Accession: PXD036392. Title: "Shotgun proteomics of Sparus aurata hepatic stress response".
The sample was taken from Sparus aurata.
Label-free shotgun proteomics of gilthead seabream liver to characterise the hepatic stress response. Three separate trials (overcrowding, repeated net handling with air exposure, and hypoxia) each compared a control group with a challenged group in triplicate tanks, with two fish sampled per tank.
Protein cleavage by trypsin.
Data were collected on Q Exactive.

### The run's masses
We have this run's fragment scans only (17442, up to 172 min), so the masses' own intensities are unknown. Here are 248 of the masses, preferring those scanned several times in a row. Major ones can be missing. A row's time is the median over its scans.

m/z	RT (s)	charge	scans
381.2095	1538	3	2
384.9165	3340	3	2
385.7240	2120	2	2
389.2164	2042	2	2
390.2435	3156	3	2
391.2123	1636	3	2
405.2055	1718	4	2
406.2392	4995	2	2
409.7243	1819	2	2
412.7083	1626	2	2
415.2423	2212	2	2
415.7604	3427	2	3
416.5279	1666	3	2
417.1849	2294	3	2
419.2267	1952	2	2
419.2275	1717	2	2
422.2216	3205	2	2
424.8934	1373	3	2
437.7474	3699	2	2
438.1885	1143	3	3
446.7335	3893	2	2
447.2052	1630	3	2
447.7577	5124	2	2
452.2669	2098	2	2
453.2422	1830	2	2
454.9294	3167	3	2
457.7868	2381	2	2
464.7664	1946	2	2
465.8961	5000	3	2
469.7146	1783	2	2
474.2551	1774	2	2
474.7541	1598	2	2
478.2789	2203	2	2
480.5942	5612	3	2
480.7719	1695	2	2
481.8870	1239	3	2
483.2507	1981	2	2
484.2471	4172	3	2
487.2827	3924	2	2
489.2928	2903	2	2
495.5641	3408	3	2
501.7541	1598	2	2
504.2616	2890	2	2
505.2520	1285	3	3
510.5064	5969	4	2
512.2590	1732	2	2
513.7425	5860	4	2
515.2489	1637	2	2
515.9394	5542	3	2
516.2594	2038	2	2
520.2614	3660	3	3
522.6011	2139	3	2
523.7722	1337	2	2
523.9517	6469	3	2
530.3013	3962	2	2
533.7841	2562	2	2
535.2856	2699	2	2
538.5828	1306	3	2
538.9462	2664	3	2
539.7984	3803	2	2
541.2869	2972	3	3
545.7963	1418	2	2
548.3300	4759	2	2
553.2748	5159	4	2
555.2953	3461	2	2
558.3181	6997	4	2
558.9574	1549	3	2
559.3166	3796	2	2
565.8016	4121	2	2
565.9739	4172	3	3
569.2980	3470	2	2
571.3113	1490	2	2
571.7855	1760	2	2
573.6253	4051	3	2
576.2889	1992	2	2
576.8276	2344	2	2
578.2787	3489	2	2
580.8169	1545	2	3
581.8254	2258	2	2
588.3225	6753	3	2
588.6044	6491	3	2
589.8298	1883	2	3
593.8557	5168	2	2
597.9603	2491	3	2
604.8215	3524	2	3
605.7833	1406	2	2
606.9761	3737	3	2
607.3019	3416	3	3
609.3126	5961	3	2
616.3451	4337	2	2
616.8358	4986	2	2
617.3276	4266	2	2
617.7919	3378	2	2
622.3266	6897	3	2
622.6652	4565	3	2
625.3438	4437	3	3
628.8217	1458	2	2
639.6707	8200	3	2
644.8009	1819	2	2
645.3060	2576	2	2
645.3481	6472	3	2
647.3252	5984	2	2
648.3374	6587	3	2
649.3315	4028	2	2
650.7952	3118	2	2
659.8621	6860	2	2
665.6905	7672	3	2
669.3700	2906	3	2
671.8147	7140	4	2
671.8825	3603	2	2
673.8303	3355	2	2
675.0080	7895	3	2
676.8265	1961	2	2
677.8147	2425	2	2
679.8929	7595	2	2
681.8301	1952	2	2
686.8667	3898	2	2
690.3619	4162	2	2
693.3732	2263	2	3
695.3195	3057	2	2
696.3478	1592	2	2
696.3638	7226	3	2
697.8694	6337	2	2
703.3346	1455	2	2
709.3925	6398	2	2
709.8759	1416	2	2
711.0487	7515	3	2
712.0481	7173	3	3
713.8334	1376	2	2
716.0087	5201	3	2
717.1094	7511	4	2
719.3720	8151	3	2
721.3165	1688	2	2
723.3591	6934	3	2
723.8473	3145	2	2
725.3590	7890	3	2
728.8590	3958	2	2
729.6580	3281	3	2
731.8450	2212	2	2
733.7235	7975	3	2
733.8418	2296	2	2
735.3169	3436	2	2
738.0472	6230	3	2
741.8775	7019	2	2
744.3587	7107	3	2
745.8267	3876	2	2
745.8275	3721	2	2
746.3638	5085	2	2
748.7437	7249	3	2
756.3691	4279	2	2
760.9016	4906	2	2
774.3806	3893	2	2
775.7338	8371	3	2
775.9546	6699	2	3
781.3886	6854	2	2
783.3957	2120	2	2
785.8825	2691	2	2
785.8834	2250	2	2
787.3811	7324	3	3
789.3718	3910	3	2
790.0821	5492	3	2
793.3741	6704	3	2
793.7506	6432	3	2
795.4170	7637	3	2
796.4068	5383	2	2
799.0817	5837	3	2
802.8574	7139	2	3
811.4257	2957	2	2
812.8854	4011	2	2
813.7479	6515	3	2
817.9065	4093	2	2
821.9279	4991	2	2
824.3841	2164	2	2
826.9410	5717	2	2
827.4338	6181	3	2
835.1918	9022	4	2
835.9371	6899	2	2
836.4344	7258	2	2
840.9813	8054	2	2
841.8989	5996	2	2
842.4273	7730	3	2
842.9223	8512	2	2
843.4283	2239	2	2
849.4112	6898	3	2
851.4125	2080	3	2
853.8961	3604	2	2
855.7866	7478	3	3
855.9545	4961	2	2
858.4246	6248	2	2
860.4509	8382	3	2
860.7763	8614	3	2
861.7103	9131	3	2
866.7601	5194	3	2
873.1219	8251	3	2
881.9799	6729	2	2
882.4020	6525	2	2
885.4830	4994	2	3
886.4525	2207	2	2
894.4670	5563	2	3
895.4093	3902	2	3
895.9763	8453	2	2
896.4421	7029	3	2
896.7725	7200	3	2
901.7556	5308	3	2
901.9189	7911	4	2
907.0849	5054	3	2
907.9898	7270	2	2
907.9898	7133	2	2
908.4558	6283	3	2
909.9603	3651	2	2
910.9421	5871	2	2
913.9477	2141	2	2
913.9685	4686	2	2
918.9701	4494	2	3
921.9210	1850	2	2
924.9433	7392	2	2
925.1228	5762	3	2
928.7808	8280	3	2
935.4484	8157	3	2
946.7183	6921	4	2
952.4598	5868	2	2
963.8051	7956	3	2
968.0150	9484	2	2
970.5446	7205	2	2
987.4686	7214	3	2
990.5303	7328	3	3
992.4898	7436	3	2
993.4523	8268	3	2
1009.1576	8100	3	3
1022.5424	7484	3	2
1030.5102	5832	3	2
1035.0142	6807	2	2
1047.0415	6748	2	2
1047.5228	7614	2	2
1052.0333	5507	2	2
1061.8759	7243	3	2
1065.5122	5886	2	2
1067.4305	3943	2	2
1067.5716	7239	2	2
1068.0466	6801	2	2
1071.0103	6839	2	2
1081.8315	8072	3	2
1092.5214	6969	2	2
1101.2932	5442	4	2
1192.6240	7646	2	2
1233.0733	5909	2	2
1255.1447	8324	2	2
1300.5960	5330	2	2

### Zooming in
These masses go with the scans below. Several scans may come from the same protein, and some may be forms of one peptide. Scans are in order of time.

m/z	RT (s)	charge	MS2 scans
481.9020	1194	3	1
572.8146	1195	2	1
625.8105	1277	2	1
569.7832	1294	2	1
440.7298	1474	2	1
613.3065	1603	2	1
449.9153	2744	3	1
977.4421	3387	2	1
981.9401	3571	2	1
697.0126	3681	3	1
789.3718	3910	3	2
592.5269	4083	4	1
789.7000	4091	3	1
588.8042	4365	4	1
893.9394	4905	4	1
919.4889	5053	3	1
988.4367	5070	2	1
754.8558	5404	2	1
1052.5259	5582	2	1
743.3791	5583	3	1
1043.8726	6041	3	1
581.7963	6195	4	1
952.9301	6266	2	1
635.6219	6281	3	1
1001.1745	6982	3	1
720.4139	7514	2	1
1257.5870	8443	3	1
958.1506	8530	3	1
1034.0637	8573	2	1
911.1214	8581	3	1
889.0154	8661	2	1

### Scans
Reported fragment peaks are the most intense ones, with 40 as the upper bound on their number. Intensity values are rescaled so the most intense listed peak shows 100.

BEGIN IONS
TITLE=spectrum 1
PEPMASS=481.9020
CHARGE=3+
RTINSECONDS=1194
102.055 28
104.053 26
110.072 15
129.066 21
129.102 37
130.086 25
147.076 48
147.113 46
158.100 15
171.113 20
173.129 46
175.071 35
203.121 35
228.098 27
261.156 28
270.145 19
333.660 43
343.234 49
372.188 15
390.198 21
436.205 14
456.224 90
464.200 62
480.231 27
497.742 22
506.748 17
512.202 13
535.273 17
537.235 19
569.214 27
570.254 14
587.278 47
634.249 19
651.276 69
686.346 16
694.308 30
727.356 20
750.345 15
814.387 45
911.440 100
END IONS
Likeliest peptide: SSIGSTPSC[+57.0215]SHPVK
Est. probability: 99%
From: D-serine dehydratase (zgc:162816, A0A671YLA9)
Peak identities: 911.440 = y8; 456.224 = y8^2; 343.234 = y3; 147.076 = a2; 147.113 = y1; 814.387 = y7; 129.102 = y1-18; 175.071 = b2; 569.214 = internal-PSC[+57.0215]SH; 130.086 = y1-17; 497.742 = y9-18^2; 727.356 = y6; 171.113 = internal-IG; 270.145 = b3-18; 506.748 = y9^2; 110.072 = imm H

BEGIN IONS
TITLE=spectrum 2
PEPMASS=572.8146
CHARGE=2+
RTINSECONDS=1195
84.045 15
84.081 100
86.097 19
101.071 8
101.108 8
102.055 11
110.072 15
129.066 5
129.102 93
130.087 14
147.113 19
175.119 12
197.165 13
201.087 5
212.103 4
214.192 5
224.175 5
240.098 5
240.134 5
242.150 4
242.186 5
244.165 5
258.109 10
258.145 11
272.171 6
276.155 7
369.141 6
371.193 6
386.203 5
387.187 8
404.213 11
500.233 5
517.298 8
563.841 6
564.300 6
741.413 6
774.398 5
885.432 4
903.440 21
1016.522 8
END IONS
Likeliest peptide: KIEQEIQEK
Est. probability: 99%
From: Leucine--tRNA ligase, cytoplasmic (LARS1, A0A671UWT6)
Peak identities: 84.081 = imm K-17; 129.102 = y1-18; 903.440 = y7; 86.097 = imm L/I; 147.113 = y1; 84.045 = imm E-18; 130.087 = y1-17; 258.145 = y2-18; 404.213 = y3; 102.055 = imm E; 1016.522 = y8; 517.298 = y4; 101.071 = imm Q; 387.187 = y3-17; 101.108 = a1; 276.155 = y2; 371.193 = internal-IEQ; 564.300 = prec-17^2; 741.413 = b6; 774.398 = y6; 224.175 = b2-18; 386.203 = y3-18; 242.186 = b2; 500.233 = internal-IEQE; 214.192 = a2; 885.432 = y7-18

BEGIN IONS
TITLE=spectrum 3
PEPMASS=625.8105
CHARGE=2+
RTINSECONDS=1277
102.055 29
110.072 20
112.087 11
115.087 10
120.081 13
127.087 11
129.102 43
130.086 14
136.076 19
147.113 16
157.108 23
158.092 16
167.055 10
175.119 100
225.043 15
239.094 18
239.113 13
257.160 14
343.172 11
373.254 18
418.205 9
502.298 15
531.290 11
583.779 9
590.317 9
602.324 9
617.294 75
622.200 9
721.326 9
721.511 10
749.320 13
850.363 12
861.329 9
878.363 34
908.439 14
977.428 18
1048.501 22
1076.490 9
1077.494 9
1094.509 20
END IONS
Likeliest peptide: RGEYNEEVVR
Est. probability: 99%
From: NAD kinase 2, mitochondrial (NADK2, A0A671UWC1)
Peak identities: 175.119 = y1; 617.294 = prec-17^2; 878.363 = b7; 102.055 = imm E; 157.108 = y1-18; 1048.501 = a9; 1094.509 = y9; 136.076 = imm Y; 373.254 = y3; 977.428 = b8; 158.092 = y1-17; 502.298 = y4; 908.439 = y7; 257.160 = y2-17; 749.320 = b6; 850.363 = a7; 112.087 = imm R-17; 343.172 = b3; 861.329 = b7-17; 1077.494 = b9 M+1; 721.326 = a6; 1076.490 = b9

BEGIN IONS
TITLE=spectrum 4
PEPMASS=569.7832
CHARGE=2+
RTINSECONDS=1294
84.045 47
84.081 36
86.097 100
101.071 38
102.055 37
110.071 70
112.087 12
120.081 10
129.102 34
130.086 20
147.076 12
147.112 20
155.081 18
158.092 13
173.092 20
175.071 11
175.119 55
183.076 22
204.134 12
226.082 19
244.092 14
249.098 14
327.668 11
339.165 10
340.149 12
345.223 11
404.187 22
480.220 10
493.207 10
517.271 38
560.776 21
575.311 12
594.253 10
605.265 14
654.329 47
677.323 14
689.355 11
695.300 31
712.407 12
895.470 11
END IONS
Likeliest peptide: QDLQHLNDR
Est. probability: 99%
From: Lamin B2 (LMNB2, A0A671Y1Y3)
Peak identities: 86.097 = imm L/I; 110.071 = imm H; 175.119 = y1; 654.329 = y5; 84.045 = imm Q-17; 101.071 = a1; 517.271 = y4; 404.187 = y3; 560.776 = prec-18^2; 226.082 = b2-18; 244.092 = b2; 605.265 = b5-17; 158.092 = y1-17; 340.149 = b3-17; 112.087 = imm R-17; 895.470 = y7; 327.668 = y5^2; 480.220 = internal-HLND; 339.165 = b3-18

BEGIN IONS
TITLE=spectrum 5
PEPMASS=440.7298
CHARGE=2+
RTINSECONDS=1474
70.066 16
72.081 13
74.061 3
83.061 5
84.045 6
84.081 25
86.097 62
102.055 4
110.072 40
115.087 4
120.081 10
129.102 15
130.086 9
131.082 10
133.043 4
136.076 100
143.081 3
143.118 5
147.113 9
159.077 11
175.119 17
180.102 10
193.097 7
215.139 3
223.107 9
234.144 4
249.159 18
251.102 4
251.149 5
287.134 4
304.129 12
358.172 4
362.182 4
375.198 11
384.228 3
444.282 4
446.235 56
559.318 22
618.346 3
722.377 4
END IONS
Likeliest peptide: ASYIAAER
Est. probability: 99%
From: Triokinase/FMN cyclase (TKFC, A0A671VJH6)
Peak identities: 136.076 = imm Y; 86.097 = imm L/I; 446.235 = y4; 559.318 = y5; 175.119 = y1; 304.129 = b3-18; 159.077 = b2; 375.198 = y3; 131.082 = a2; 223.107 = internal-SY-28; 84.045 = imm E-18; 722.377 = y6; 102.055 = imm E; 358.172 = y3-17; 251.102 = internal-SY; 287.134 = y2-17; 115.087 = internal-AA-28; 143.081 = internal-AA

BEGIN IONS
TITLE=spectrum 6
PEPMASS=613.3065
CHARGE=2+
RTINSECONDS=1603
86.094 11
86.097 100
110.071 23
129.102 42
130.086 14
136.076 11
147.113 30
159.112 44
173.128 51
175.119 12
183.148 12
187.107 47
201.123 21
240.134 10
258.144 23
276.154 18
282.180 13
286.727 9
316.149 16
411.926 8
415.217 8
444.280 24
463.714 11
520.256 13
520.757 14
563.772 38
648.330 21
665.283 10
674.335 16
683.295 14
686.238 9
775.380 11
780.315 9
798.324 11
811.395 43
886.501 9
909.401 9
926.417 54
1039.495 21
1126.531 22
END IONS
Likeliest peptide: VSLDYSREEK
Est. probability: 99%
From: Purine nucleoside phosphorylase (pnp4b, A0A671UJG9)
Peak identities: 86.097 = imm L/I; 926.417 = y7; 173.128 = internal-SL-28; 187.107 = b2; 159.112 = a2; 811.395 = y6; 129.102 = y1-18; 563.772 = y9^2; 147.113 = y1; 258.144 = y2-18; 1126.531 = y9; 201.123 = internal-SL; 1039.495 = y8; 648.330 = y5; 276.154 = y2; 316.149 = internal-SLD; 130.086 = y1-17; 520.757 = y8^2 M+1; 520.256 = y8^2; 282.180 = b3-18; 136.076 = imm Y; 463.714 = y7^2; 909.401 = y7-17; 415.217 = b4

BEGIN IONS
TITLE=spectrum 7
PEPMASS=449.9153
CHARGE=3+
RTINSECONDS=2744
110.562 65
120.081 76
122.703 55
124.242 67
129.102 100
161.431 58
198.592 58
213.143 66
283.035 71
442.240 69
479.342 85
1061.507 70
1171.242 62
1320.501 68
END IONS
Likeliest peptide: KQANDLVSTLMK
Est. probability: 25%
From: Osteoclast-stimulating factor 1 (MYO1E, A0A671Y7W2), if the peptide is right
Peak identities: 129.102 = y1-18; 120.081 = b2-18^2; 442.240 = b4

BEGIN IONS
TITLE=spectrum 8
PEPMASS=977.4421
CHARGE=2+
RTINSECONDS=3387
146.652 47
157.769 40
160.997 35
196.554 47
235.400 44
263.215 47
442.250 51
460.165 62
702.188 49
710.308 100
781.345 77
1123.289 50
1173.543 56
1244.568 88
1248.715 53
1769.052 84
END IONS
Likeliest peptide: SNEEIHAMNAAYQNAYK
Est. probability: 60%
From: Annexin (ANXA6, A0A671U8B3), if the peptide is right
Peak identities: 710.308 = b6; 1244.568 = y11; 781.345 = b7; 460.165 = b4

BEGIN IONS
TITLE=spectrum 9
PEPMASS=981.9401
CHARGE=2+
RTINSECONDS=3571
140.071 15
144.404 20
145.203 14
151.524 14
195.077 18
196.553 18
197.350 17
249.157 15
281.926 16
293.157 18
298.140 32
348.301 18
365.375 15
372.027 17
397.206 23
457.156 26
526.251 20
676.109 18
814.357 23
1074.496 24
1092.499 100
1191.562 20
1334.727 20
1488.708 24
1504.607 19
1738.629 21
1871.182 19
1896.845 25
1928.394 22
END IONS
Likeliest peptide: ETDEPAEVPTN[+0.9840]TSSKDEL
Est. probability: 50%
From: Protein disulfide-isomerase (LOC115582785, A0A671XF97), if the peptide is right
Peak identities: 1092.499 = y10; 298.140 = internal-EPA; 457.156 = b4-18; 1488.708 = y14; 1074.496 = y10-18; 397.206 = internal-PAEV; 1191.562 = y11

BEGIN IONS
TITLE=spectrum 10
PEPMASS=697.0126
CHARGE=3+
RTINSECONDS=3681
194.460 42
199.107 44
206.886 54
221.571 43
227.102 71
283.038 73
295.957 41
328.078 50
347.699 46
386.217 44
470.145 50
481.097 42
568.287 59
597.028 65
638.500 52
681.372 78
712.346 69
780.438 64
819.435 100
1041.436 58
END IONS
Likeliest peptide: LPHGYIVPEQDQYATETK
Est. probability: 60%
From: Sushi domain-containing protein (A0A671UK80), if the peptide is right
Peak identities: 681.372 = b6; 712.346 = y6; 780.438 = b7; 568.287 = b5

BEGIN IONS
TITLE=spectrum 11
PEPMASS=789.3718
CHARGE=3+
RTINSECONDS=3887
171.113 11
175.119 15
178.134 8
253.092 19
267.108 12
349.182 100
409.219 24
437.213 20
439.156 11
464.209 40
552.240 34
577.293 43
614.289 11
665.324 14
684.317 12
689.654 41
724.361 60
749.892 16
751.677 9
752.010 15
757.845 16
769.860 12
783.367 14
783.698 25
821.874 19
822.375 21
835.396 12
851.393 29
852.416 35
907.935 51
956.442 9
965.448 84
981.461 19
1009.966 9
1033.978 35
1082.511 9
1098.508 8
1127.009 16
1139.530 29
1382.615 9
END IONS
Likeliest peptide: LGEHDIYRNEGTEQFIDSSR
Est. probability: 99%
From: a variant or close relative of trypsin (LOC115566653, A0A671WLF8)
Peak identities: 349.182 = y3; 965.448 = y16^2; 724.361 = y6; 907.935 = y15^2; 577.293 = y5; 689.654 = y17^3; 464.209 = y4; 1033.978 = y17^2; 852.416 = y7; 552.240 = b5; 851.393 = y14^2; 1139.530 = y10; 783.698 = prec-17^3; 409.219 = a4; 822.375 = b14^2 M+1; 437.213 = b4; 253.092 = internal-HD; 821.874 = b14^2; 981.461 = y8; 1127.009 = y19^2; 757.845 = b13^2; 175.119 = y1; 752.010 = y19^3 M+1; 783.367 = prec-18^3; 665.324 = b6; 684.317 = b12-18^2; 267.108 = internal-EH; 769.860 = y13^2; 835.396 = y7-17; 439.156 = internal-GEHD; 171.113 = b2; 614.289 = b10^2; 956.442 = y16-18^2; 1082.511 = y9; 751.677 = y19^3; 1382.615 = y12; 1098.508 = y18^2

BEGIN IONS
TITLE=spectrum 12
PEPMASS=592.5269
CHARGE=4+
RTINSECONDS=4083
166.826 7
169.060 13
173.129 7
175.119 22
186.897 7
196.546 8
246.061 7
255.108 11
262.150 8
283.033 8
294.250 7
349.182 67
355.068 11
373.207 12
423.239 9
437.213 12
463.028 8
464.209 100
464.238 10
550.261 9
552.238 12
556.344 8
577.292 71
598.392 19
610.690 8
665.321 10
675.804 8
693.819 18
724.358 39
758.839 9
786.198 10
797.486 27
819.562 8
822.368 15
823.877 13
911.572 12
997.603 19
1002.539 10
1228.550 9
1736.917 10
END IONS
Relative to scan 11, this peptide measures about 0.98 Da heavier. Recurring here: that scan's b4, b5, b6, y1, y3, y4, y5 and y6. Moved by the same mass, divided by the ion's charge: that scan's b14^2 to 822.368.
Likeliest peptide: LGEHDIYRN[+0.9840]EGTEQFIDSSR
Est. probability: 95%
From: a variant or close relative of trypsin (LOC115566653, A0A671WLF8)
Peak identities: 464.209 = y4; 577.292 = y5; 349.182 = y3; 724.358 = y6; 175.119 = y1; 693.819 = b12^2; 822.368 = b14^2; 552.238 = b5; 437.213 = b4; 665.321 = b6; 1228.550 = b10; 550.261 = b9^2; 262.150 = y2

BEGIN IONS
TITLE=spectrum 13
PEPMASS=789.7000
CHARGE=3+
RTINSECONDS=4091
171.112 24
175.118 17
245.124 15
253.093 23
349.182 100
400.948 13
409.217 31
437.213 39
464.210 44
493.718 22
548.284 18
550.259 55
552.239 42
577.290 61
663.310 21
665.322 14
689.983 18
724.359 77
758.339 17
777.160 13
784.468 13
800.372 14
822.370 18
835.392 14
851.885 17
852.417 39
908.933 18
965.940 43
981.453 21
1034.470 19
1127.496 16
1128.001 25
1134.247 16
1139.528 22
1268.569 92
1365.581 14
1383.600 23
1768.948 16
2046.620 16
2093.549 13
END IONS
Same neutral mass as scan 12, in a different charge state and at about the same time. Shared peaks include that scan's b6, b9^2, b14^2, y1, y3, y4, y5 and y6.
Likeliest peptide: LGEHDIYRN[+0.9840]EGTEQFIDSSR
Est. probability: 99%
From: a variant or close relative of trypsin (LOC115566653, A0A671WLF8)
Peak identities: 349.182 = y3; 1268.569 = y11; 724.359 = y6; 577.290 = y5; 550.259 = b9^2; 464.210 = y4; 965.940 = y16^2; 552.239 = b5; 437.213 = b4; 852.417 = y7; 409.217 = a4; 1128.001 = y19^2 M+1; 171.112 = b2; 1383.600 = y12; 253.093 = internal-HD; 1139.528 = y10; 981.453 = y8; 1034.470 = y17^2; 822.370 = b14^2; 689.983 = y17^3; 548.284 = internal-DIYR; 175.118 = y1; 758.339 = b13^2; 851.885 = y14^2; 1127.496 = y19^2; 245.124 = y2-17; 665.322 = b6; 835.392 = y7-17; 1365.581 = y12-18

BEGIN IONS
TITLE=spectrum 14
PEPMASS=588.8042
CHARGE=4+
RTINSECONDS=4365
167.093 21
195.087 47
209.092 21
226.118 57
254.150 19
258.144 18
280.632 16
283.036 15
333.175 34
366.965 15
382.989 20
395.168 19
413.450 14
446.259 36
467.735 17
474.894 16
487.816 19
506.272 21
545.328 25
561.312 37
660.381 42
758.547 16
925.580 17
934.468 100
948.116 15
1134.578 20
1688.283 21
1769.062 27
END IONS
Likeliest peptide: HGPVGLVHVDAHADTSDVVLGEK
Est. probability: 90%
From: Agmatinase (putative) (AGMAT, A0A671TGI2)
Peak identities: 195.087 = b2; 660.381 = b7; 561.312 = b6; 446.259 = y4; 333.175 = y3; 545.328 = y5; 506.272 = b10^2; 167.093 = y3^2; 254.150 = internal-GPV; 395.168 = internal-DAHA; 258.144 = y2-18

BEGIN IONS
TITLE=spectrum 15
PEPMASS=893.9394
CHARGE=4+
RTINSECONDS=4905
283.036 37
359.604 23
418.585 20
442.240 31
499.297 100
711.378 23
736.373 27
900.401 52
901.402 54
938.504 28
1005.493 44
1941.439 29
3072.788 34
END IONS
Likeliest peptide: SSEPVREDPPVIQEPPGYAGYQHTVQPDPLNR
Est. probability: 60%
From: Zona occludens protein 1 (TJP1, A0A671VA51), if the peptide is right
Peak identities: 499.297 = y4; 901.402 = b8 M+1; 900.401 = b8; 1005.493 = y18^2; 938.504 = y8; 711.378 = y6

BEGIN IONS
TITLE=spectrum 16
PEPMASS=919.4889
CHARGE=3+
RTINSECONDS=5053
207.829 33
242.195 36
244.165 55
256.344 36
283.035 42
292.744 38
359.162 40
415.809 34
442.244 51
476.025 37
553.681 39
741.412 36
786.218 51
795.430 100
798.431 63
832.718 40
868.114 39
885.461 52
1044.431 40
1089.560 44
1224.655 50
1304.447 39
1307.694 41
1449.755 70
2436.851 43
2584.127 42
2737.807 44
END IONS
Likeliest peptide: RPTPELTPQSVTPEPLQSGPAISEPK
Est. probability: 60%
From: Zona occludens protein 1 (TJP1, A0A671VA51), if the peptide is right
Peak identities: 795.430 = b7; 1449.755 = y14; 798.431 = y8; 244.165 = y2; 885.461 = y9; 1089.560 = b10-18; 1307.694 = b12; 741.412 = y7

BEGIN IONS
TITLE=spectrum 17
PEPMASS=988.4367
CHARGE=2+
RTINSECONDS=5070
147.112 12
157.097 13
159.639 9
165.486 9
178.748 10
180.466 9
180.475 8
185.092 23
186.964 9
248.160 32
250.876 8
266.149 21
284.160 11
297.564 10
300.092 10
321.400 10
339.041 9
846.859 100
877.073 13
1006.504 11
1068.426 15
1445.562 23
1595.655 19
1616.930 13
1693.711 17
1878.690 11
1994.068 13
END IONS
Likeliest peptide: SPVPPLEEEDEEFDDTK
Est. probability: 90%
From: Heterogeneous nuclear ribonucleoprotein U (HNRNPU, A0A671WKQ2)
Peak identities: 846.859 = y14^2; 248.160 = y2; 185.092 = b2; 266.149 = b3-18; 1595.655 = y13; 157.097 = a2; 147.112 = y1; 284.160 = b3

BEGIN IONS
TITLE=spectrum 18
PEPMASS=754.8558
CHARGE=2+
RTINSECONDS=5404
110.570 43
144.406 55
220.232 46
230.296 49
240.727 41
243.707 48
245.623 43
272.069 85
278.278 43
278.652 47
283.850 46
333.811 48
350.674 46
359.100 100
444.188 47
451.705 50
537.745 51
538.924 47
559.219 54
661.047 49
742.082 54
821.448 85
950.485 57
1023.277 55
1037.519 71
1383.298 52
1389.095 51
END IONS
Likeliest peptide: C[+57.0215]Q[-17.0265]SLSEELEFRK
Est. probability: 40%
From: Lamin B2 (LMNB2, A0A671Y1Y3), if the peptide is right
Peak identities: 359.100 = b3; 272.069 = b2; 821.448 = y6; 1037.519 = y8; 950.485 = y7; 559.219 = b5

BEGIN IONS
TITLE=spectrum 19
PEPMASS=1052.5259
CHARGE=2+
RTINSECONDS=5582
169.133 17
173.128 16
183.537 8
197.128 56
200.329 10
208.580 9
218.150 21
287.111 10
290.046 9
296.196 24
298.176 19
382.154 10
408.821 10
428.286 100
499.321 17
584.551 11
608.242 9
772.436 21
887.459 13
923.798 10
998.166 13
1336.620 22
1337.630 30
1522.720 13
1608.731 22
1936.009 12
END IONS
Likeliest peptide: SLPVVSNASC[+57.0215]TTN[+0.9840]C[+57.0215]LAPLAK
Est. probability: 90%
From: Glyceraldehyde-3-phosphate dehydrogenase (GAPDH, A0A671WIK2)
Peak identities: 428.286 = y4; 197.128 = internal-PV; 1337.630 = y12 M+1; 296.196 = internal-PVV; 1608.731 = y15; 1336.620 = y12; 772.436 = y7; 218.150 = y2; 298.176 = b3; 499.321 = y5; 169.133 = internal-PV-28; 173.128 = a2; 887.459 = y8

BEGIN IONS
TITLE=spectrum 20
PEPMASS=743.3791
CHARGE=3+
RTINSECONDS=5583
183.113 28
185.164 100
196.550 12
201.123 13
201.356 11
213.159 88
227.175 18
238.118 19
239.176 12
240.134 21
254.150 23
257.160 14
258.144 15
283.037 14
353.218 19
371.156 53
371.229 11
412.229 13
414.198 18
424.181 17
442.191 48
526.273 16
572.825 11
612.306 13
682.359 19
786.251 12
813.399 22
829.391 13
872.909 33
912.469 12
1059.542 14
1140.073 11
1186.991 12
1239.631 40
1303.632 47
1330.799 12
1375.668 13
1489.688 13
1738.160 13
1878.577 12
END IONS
Likeliest peptide: VIISAPSADAPM[+15.9949]FVMGVNHQK
Est. probability: 98%
From: Glyceraldehyde-3-phosphate dehydrogenase (GAPDH, A0A671WIK2)
Peak identities: 185.164 = a2; 213.159 = b2; 371.156 = internal-PSAD; 442.191 = internal-PSADA; 1303.632 = y11; 1239.631 = y11-64; 872.909 = y16^2; 183.113 = internal-IS-18; 813.399 = y7; 682.359 = y6; 227.175 = internal-II; 526.273 = y4; 258.144 = y2-17; 1059.542 = y9; 257.160 = y2-18; 412.229 = y3; 201.123 = internal-IS; 1489.688 = y13; 912.469 = y8

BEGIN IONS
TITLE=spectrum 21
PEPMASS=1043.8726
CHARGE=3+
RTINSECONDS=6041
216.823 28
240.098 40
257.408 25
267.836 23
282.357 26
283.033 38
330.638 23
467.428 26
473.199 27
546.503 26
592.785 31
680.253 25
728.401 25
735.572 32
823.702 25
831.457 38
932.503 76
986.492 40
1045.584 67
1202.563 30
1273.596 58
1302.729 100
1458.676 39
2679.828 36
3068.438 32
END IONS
Likeliest peptide: KGTNAESGQLDTAGQQQLGSILTSQQEVLK
Est. probability: 90%
From: Lectin, mannose-binding, 1 (LMAN1, A0A671VHL7)
Peak identities: 1302.729 = y12; 932.503 = y8; 1045.584 = y9; 1273.596 = b13; 986.492 = b10; 1458.676 = b15; 831.457 = y7; 592.785 = b12-18^2; 1202.563 = b12; 473.199 = internal-SQQE

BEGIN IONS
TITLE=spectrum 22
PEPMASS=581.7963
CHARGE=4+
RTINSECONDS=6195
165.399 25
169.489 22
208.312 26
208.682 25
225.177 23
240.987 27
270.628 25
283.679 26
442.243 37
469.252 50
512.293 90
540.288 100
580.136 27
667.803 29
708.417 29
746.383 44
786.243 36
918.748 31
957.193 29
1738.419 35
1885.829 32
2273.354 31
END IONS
Likeliest peptide: RTGPGAPVLDSADAAAQFIDSHK
Est. probability: 60%
From: Protein disulfide-isomerase (LOC115582785, A0A671XF97), if the peptide is right
Peak identities: 540.288 = b6; 512.293 = a6; 469.252 = b5; 746.383 = y6

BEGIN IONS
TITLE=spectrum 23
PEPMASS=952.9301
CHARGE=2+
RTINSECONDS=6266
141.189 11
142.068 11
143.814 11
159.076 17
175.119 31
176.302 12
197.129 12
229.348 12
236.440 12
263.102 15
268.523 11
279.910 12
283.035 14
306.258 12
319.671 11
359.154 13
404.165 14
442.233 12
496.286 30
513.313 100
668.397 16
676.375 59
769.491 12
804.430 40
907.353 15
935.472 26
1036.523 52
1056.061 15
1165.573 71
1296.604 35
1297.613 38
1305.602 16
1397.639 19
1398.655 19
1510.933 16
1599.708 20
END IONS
Likeliest peptide: SAFDSTMETMQYPQIR
Est. probability: 99%
From: ATP-citrate synthase (ACLY, A0A671XM43)
Peak identities: 513.313 = y4; 1165.573 = y9; 676.375 = y5; 1036.523 = y8; 804.430 = y6; 1297.613 = y10 M+1; 1296.604 = y10; 175.119 = y1; 496.286 = y4-17; 935.472 = y7; 1599.708 = y13; 1397.639 = y11; 159.076 = b2; 263.102 = internal-FD

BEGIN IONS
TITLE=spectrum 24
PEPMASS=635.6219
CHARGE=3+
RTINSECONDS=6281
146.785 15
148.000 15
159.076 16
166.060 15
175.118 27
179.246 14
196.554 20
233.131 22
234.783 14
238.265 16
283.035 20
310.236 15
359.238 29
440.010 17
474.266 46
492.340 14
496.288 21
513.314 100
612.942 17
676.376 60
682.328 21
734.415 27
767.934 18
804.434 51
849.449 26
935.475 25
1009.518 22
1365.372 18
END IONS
The same neutral mass as scan 23, in a different charge state and at about the same time. The peaks in common include that scan's b2, y1, y4, y5, y6 and y7.
Likeliest peptide: SAFDSTMETMQYPQIR
Est. probability: 90%
From: ATP-citrate synthase (ACLY, A0A671XM43)
Peak identities: 513.314 = y4; 676.376 = y5; 804.434 = y6; 175.118 = y1; 935.475 = y7; 496.288 = y4-17; 159.076 = b2

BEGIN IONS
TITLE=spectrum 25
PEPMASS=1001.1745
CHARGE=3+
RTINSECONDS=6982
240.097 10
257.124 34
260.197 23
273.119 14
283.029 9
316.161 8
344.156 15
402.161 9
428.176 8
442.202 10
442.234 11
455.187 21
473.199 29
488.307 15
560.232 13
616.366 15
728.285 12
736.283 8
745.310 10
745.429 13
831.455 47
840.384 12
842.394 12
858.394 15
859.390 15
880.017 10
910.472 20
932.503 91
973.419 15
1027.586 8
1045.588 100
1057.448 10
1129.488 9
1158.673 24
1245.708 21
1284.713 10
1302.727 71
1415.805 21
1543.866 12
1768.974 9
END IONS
Relative to scan 21, the neutral mass is about 128.09 Da lighter. Shared peaks include scan 21's y7, y8, y9 and y12. Shifted by that mass: that scan's b10 to 858.394 (b9 here).
Likeliest peptide: GTNAESGQLDTAGQQQLGSILTSQQEVLK
Est. probability: 99%
From: Lectin, mannose-binding, 1 (LMAN1, A0A671VHL7)
Peak identities: 1045.588 = y9; 932.503 = y8; 1302.727 = y12; 831.455 = y7; 257.124 = internal-QQ; 473.199 = b5; 1158.673 = y10; 260.197 = y2; 1415.805 = y13; 1245.708 = y11; 455.187 = b5-18; 910.472 = y26^3; 488.307 = y4; 973.419 = b10; 616.366 = y5; 344.156 = b4; 858.394 = b9; 273.119 = b3; 560.232 = b6; 1543.866 = y14; 728.285 = b8-17; 840.384 = b9-18; 442.202 = internal-GQQQ; 1284.713 = y12-18; 1057.448 = b11-17; 745.310 = b8; 402.161 = internal-NAES; 1027.586 = y9-18; 316.161 = a4

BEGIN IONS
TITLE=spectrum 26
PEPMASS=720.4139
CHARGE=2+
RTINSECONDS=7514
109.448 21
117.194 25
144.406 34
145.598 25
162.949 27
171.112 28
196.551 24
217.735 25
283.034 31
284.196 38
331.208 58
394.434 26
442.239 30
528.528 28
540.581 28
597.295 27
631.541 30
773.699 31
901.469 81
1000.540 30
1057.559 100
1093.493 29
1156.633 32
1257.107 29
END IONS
Likeliest peptide: LGLVGVNLDLN[+0.9840]GVR
Est. probability: 90%
From: ATP-citrate synthase (ACLY, A0A671XM43)
Peak identities: 1057.559 = y10; 901.469 = y8; 331.208 = y3; 284.196 = b3; 1156.633 = y11; 1000.540 = y9; 442.239 = y8-18^2; 171.112 = b2

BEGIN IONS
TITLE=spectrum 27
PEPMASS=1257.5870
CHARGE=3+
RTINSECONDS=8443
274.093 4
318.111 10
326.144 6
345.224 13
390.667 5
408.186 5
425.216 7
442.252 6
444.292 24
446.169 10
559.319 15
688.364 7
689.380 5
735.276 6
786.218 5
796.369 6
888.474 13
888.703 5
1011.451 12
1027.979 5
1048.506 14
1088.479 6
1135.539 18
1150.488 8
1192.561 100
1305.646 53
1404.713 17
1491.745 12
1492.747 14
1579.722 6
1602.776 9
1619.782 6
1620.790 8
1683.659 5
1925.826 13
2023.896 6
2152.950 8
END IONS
Likeliest peptide: DMAQLSEVHPGNYGFYDVQQSVIGSC[+57.0215]SLEDVAVR
Est. probability: 90%
From: D-serine dehydratase (zgc:162816, A0A671YLA9)
Peak identities: 1192.561 = y11; 1305.646 = y12; 444.292 = y4; 1135.539 = y10; 1404.713 = y13; 559.319 = y5; 1492.747 = y14 M+1; 1048.506 = y9; 345.224 = y3; 888.474 = y8; 1011.451 = b9; 1491.745 = y14; 446.169 = b4; 318.111 = b3; 1602.776 = y15-17; 688.364 = y6; 2023.896 = b18

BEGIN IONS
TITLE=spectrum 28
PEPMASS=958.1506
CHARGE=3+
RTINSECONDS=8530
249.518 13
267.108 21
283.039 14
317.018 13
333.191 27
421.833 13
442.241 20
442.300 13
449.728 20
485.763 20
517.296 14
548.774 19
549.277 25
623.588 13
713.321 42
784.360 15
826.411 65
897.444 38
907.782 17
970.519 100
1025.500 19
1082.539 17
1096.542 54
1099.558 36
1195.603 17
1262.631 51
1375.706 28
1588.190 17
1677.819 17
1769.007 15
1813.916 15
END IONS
Likeliest peptide: HELDAFLAQAVSSQLYEPDQLQELK
Est. probability: 99%
From: Family with sequence similarity 120 member C (FAM120C, A0A671VDP7)
Peak identities: 970.519 = y8; 826.411 = b7; 1096.542 = b10; 1262.631 = y10; 713.321 = b6; 897.444 = b8; 1099.558 = y9; 1375.706 = y11; 549.277 = b10^2 M+1; 267.108 = b2; 485.763 = y8^2; 548.774 = b10^2; 1025.500 = b9; 1195.603 = b11; 1082.539 = y9-17; 1677.819 = y14; 517.296 = y4

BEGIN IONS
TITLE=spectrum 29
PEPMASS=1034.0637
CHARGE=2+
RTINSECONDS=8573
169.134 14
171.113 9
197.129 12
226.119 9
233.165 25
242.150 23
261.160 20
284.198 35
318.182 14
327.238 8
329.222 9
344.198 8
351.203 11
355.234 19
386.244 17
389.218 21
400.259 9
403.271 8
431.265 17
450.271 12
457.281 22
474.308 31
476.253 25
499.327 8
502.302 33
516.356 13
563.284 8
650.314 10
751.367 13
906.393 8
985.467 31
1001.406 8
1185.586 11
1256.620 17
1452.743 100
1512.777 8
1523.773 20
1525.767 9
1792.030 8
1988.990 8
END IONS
Likeliest peptide: LFIGLAPVATVSFTSSPMTK
Est. probability: 98%
From: Lipase (LIPA, A0A671XFV7)
Peak identities: 1452.743 = y14; 284.198 = internal-IGL; 985.467 = y9; 476.253 = y4; 233.165 = a2; 242.150 = internal-GLA; 261.160 = b2; 1523.773 = y15; 355.234 = internal-IGLA; 431.265 = b4; 1256.620 = y12; 318.182 = internal-FIG; 169.134 = internal-PV-28; 751.367 = y7; 197.129 = internal-PV; 1185.586 = y11; 650.314 = y6; 171.113 = internal-IG; 403.271 = a4; 563.284 = y5

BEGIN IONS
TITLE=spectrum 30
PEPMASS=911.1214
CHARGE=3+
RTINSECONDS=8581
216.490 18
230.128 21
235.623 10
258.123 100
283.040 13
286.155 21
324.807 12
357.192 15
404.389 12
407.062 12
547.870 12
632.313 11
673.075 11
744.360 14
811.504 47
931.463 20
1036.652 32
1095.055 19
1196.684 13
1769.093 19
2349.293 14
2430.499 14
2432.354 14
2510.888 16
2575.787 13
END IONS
Likeliest peptide: AWVWNTLADYADEC[+57.0215]PKPELLAIR
Est. probability: 90%
From: Ran-specific GTPase-activating protein (ranbp1, A0A671YRK2)
Peak identities: 258.123 = b2; 811.504 = y7; 1036.652 = y9; 230.128 = a2; 286.155 = internal-WV; 1095.055 = y19^2; 357.192 = b3; 1196.684 = y10

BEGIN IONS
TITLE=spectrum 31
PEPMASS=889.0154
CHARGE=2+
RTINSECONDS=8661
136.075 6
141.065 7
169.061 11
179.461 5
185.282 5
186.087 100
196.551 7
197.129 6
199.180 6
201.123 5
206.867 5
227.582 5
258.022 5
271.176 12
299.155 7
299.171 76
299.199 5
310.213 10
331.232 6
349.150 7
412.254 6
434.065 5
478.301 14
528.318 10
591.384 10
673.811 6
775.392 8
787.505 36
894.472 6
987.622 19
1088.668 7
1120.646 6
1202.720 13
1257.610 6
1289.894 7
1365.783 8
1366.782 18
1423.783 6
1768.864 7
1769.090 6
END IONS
Likeliest peptide: ANLIYNTSLPVLFAIK
Est. probability: 99%
From: Sulfide:quinone oxidoreductase, mitochondrial (SQOR, A0A671WFM8)
Peak identities: 186.087 = b2; 299.171 = b3; 787.505 = y7; 987.622 = y9; 478.301 = y4; 1202.720 = y11; 271.176 = a3; 169.061 = b2-17; 528.318 = internal-PVLFA; 591.384 = y5; 310.213 = internal-LPV; 1365.783 = y12; 1088.668 = y10; 412.254 = b4; 136.075 = imm Y; 331.232 = y3; 197.129 = internal-PV; 201.123 = internal-SL

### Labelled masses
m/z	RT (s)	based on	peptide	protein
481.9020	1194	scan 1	SSIGSTPSC[+57.0215]SHPVK	D-serine dehydratase (A0A671YLA9)
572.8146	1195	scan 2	KIEQEIQEK	LARS1
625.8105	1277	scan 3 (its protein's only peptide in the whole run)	RGEYNEEVVR	NADK2 (rests on one peptide)
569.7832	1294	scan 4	QDLQHLNDR	LMNB2
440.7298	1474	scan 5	ASYIAAER	TKFC
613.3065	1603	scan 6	VSLDYSREEK	pnp4b
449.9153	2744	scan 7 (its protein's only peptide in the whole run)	KQANDLVSTLMK (only a guess)	MYO1E, if the peptide is right (rests on one peptide)
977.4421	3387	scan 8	SNEEIHAMNAAYQNAYK (uncertain)	ANXA6, if the peptide is right
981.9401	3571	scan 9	ETDEPAEVPTN[+0.9840]TSSKDEL (uncertain)	Protein disulfide-isomerase (A0A671XF97), if the peptide is right
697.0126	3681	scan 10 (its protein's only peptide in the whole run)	LPHGYIVPEQDQYATETK (uncertain)	Sushi domain-containing protein (A0A671UK80), if the peptide is right (rests on one peptide)
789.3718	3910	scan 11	LGEHDIYRNEGTEQFIDSSR	a variant or close relative of trypsin (A0A671WLF8)
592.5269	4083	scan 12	LGEHDIYRN[+0.9840]EGTEQFIDSSR	a variant or close relative of trypsin (A0A671WLF8)
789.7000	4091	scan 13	LGEHDIYRN[+0.9840]EGTEQFIDSSR	a variant or close relative of trypsin (A0A671WLF8)
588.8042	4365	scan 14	HGPVGLVHVDAHADTSDVVLGEK	AGMAT
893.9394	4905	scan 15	SSEPVREDPPVIQEPPGYAGYQHTVQPDPLNR (uncertain)	TJP1, if the peptide is right
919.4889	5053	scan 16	RPTPELTPQSVTPEPLQSGPAISEPK (uncertain)	TJP1, if the peptide is right
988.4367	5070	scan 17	SPVPPLEEEDEEFDDTK	HNRNPU
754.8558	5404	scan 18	C[+57.0215]Q[-17.0265]SLSEELEFRK (only a guess)	LMNB2, if the peptide is right
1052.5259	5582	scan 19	SLPVVSNASC[+57.0215]TTN[+0.9840]C[+57.0215]LAPLAK	GAPDH
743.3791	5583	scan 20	VIISAPSADAPM[+15.9949]FVMGVNHQK	GAPDH
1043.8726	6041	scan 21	KGTNAESGQLDTAGQQQLGSILTSQQEVLK	LMAN1
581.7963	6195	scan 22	RTGPGAPVLDSADAAAQFIDSHK (uncertain)	Protein disulfide-isomerase (A0A671XF97), if the peptide is right
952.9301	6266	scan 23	SAFDSTMETMQYPQIR	ACLY
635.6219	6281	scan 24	SAFDSTMETMQYPQIR	ACLY
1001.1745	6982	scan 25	GTNAESGQLDTAGQQQLGSILTSQQEVLK	LMAN1
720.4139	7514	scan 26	LGLVGVNLDLN[+0.9840]GVR	ACLY
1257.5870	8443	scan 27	DMAQLSEVHPGNYGFYDVQQSVIGSC[+57.0215]SLEDVAVR	D-serine dehydratase (A0A671YLA9)
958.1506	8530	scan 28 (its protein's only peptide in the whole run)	HELDAFLAQAVSSQLYEPDQLQELK	FAM120C (rests on one peptide)
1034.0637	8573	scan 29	LFIGLAPVATVSFTSSPMTK	LIPA
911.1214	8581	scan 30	AWVWNTLADYADEC[+57.0215]PKPELLAIR	ranbp1
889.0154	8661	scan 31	ANLIYNTSLPVLFAIK	SQOR

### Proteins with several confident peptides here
- Scans 1 and 27: 2 peptides of D-serine dehydratase (zgc:162816, A0A671YLA9). These scans cover residues 213-260 of its 370 residues.
- Scans 19 and 20: 2 peptides of Glyceraldehyde-3-phosphate dehydrogenase (GAPDH, A0A671WIK2). These scans cover residues 117-137 and 141-160 of its 333 residues.
- Scans 21 and 25: 2 peptides of Lectin, mannose-binding, 1 (LMAN1, A0A671VHL7). These scans cover residues 375-404 of its 515 residues.
- Scans 23, 24 and 26: 2 peptides of ATP-citrate synthase (ACLY, A0A671XM43). These scans cover residues 69-82 and 579-594 of its 1103 residues.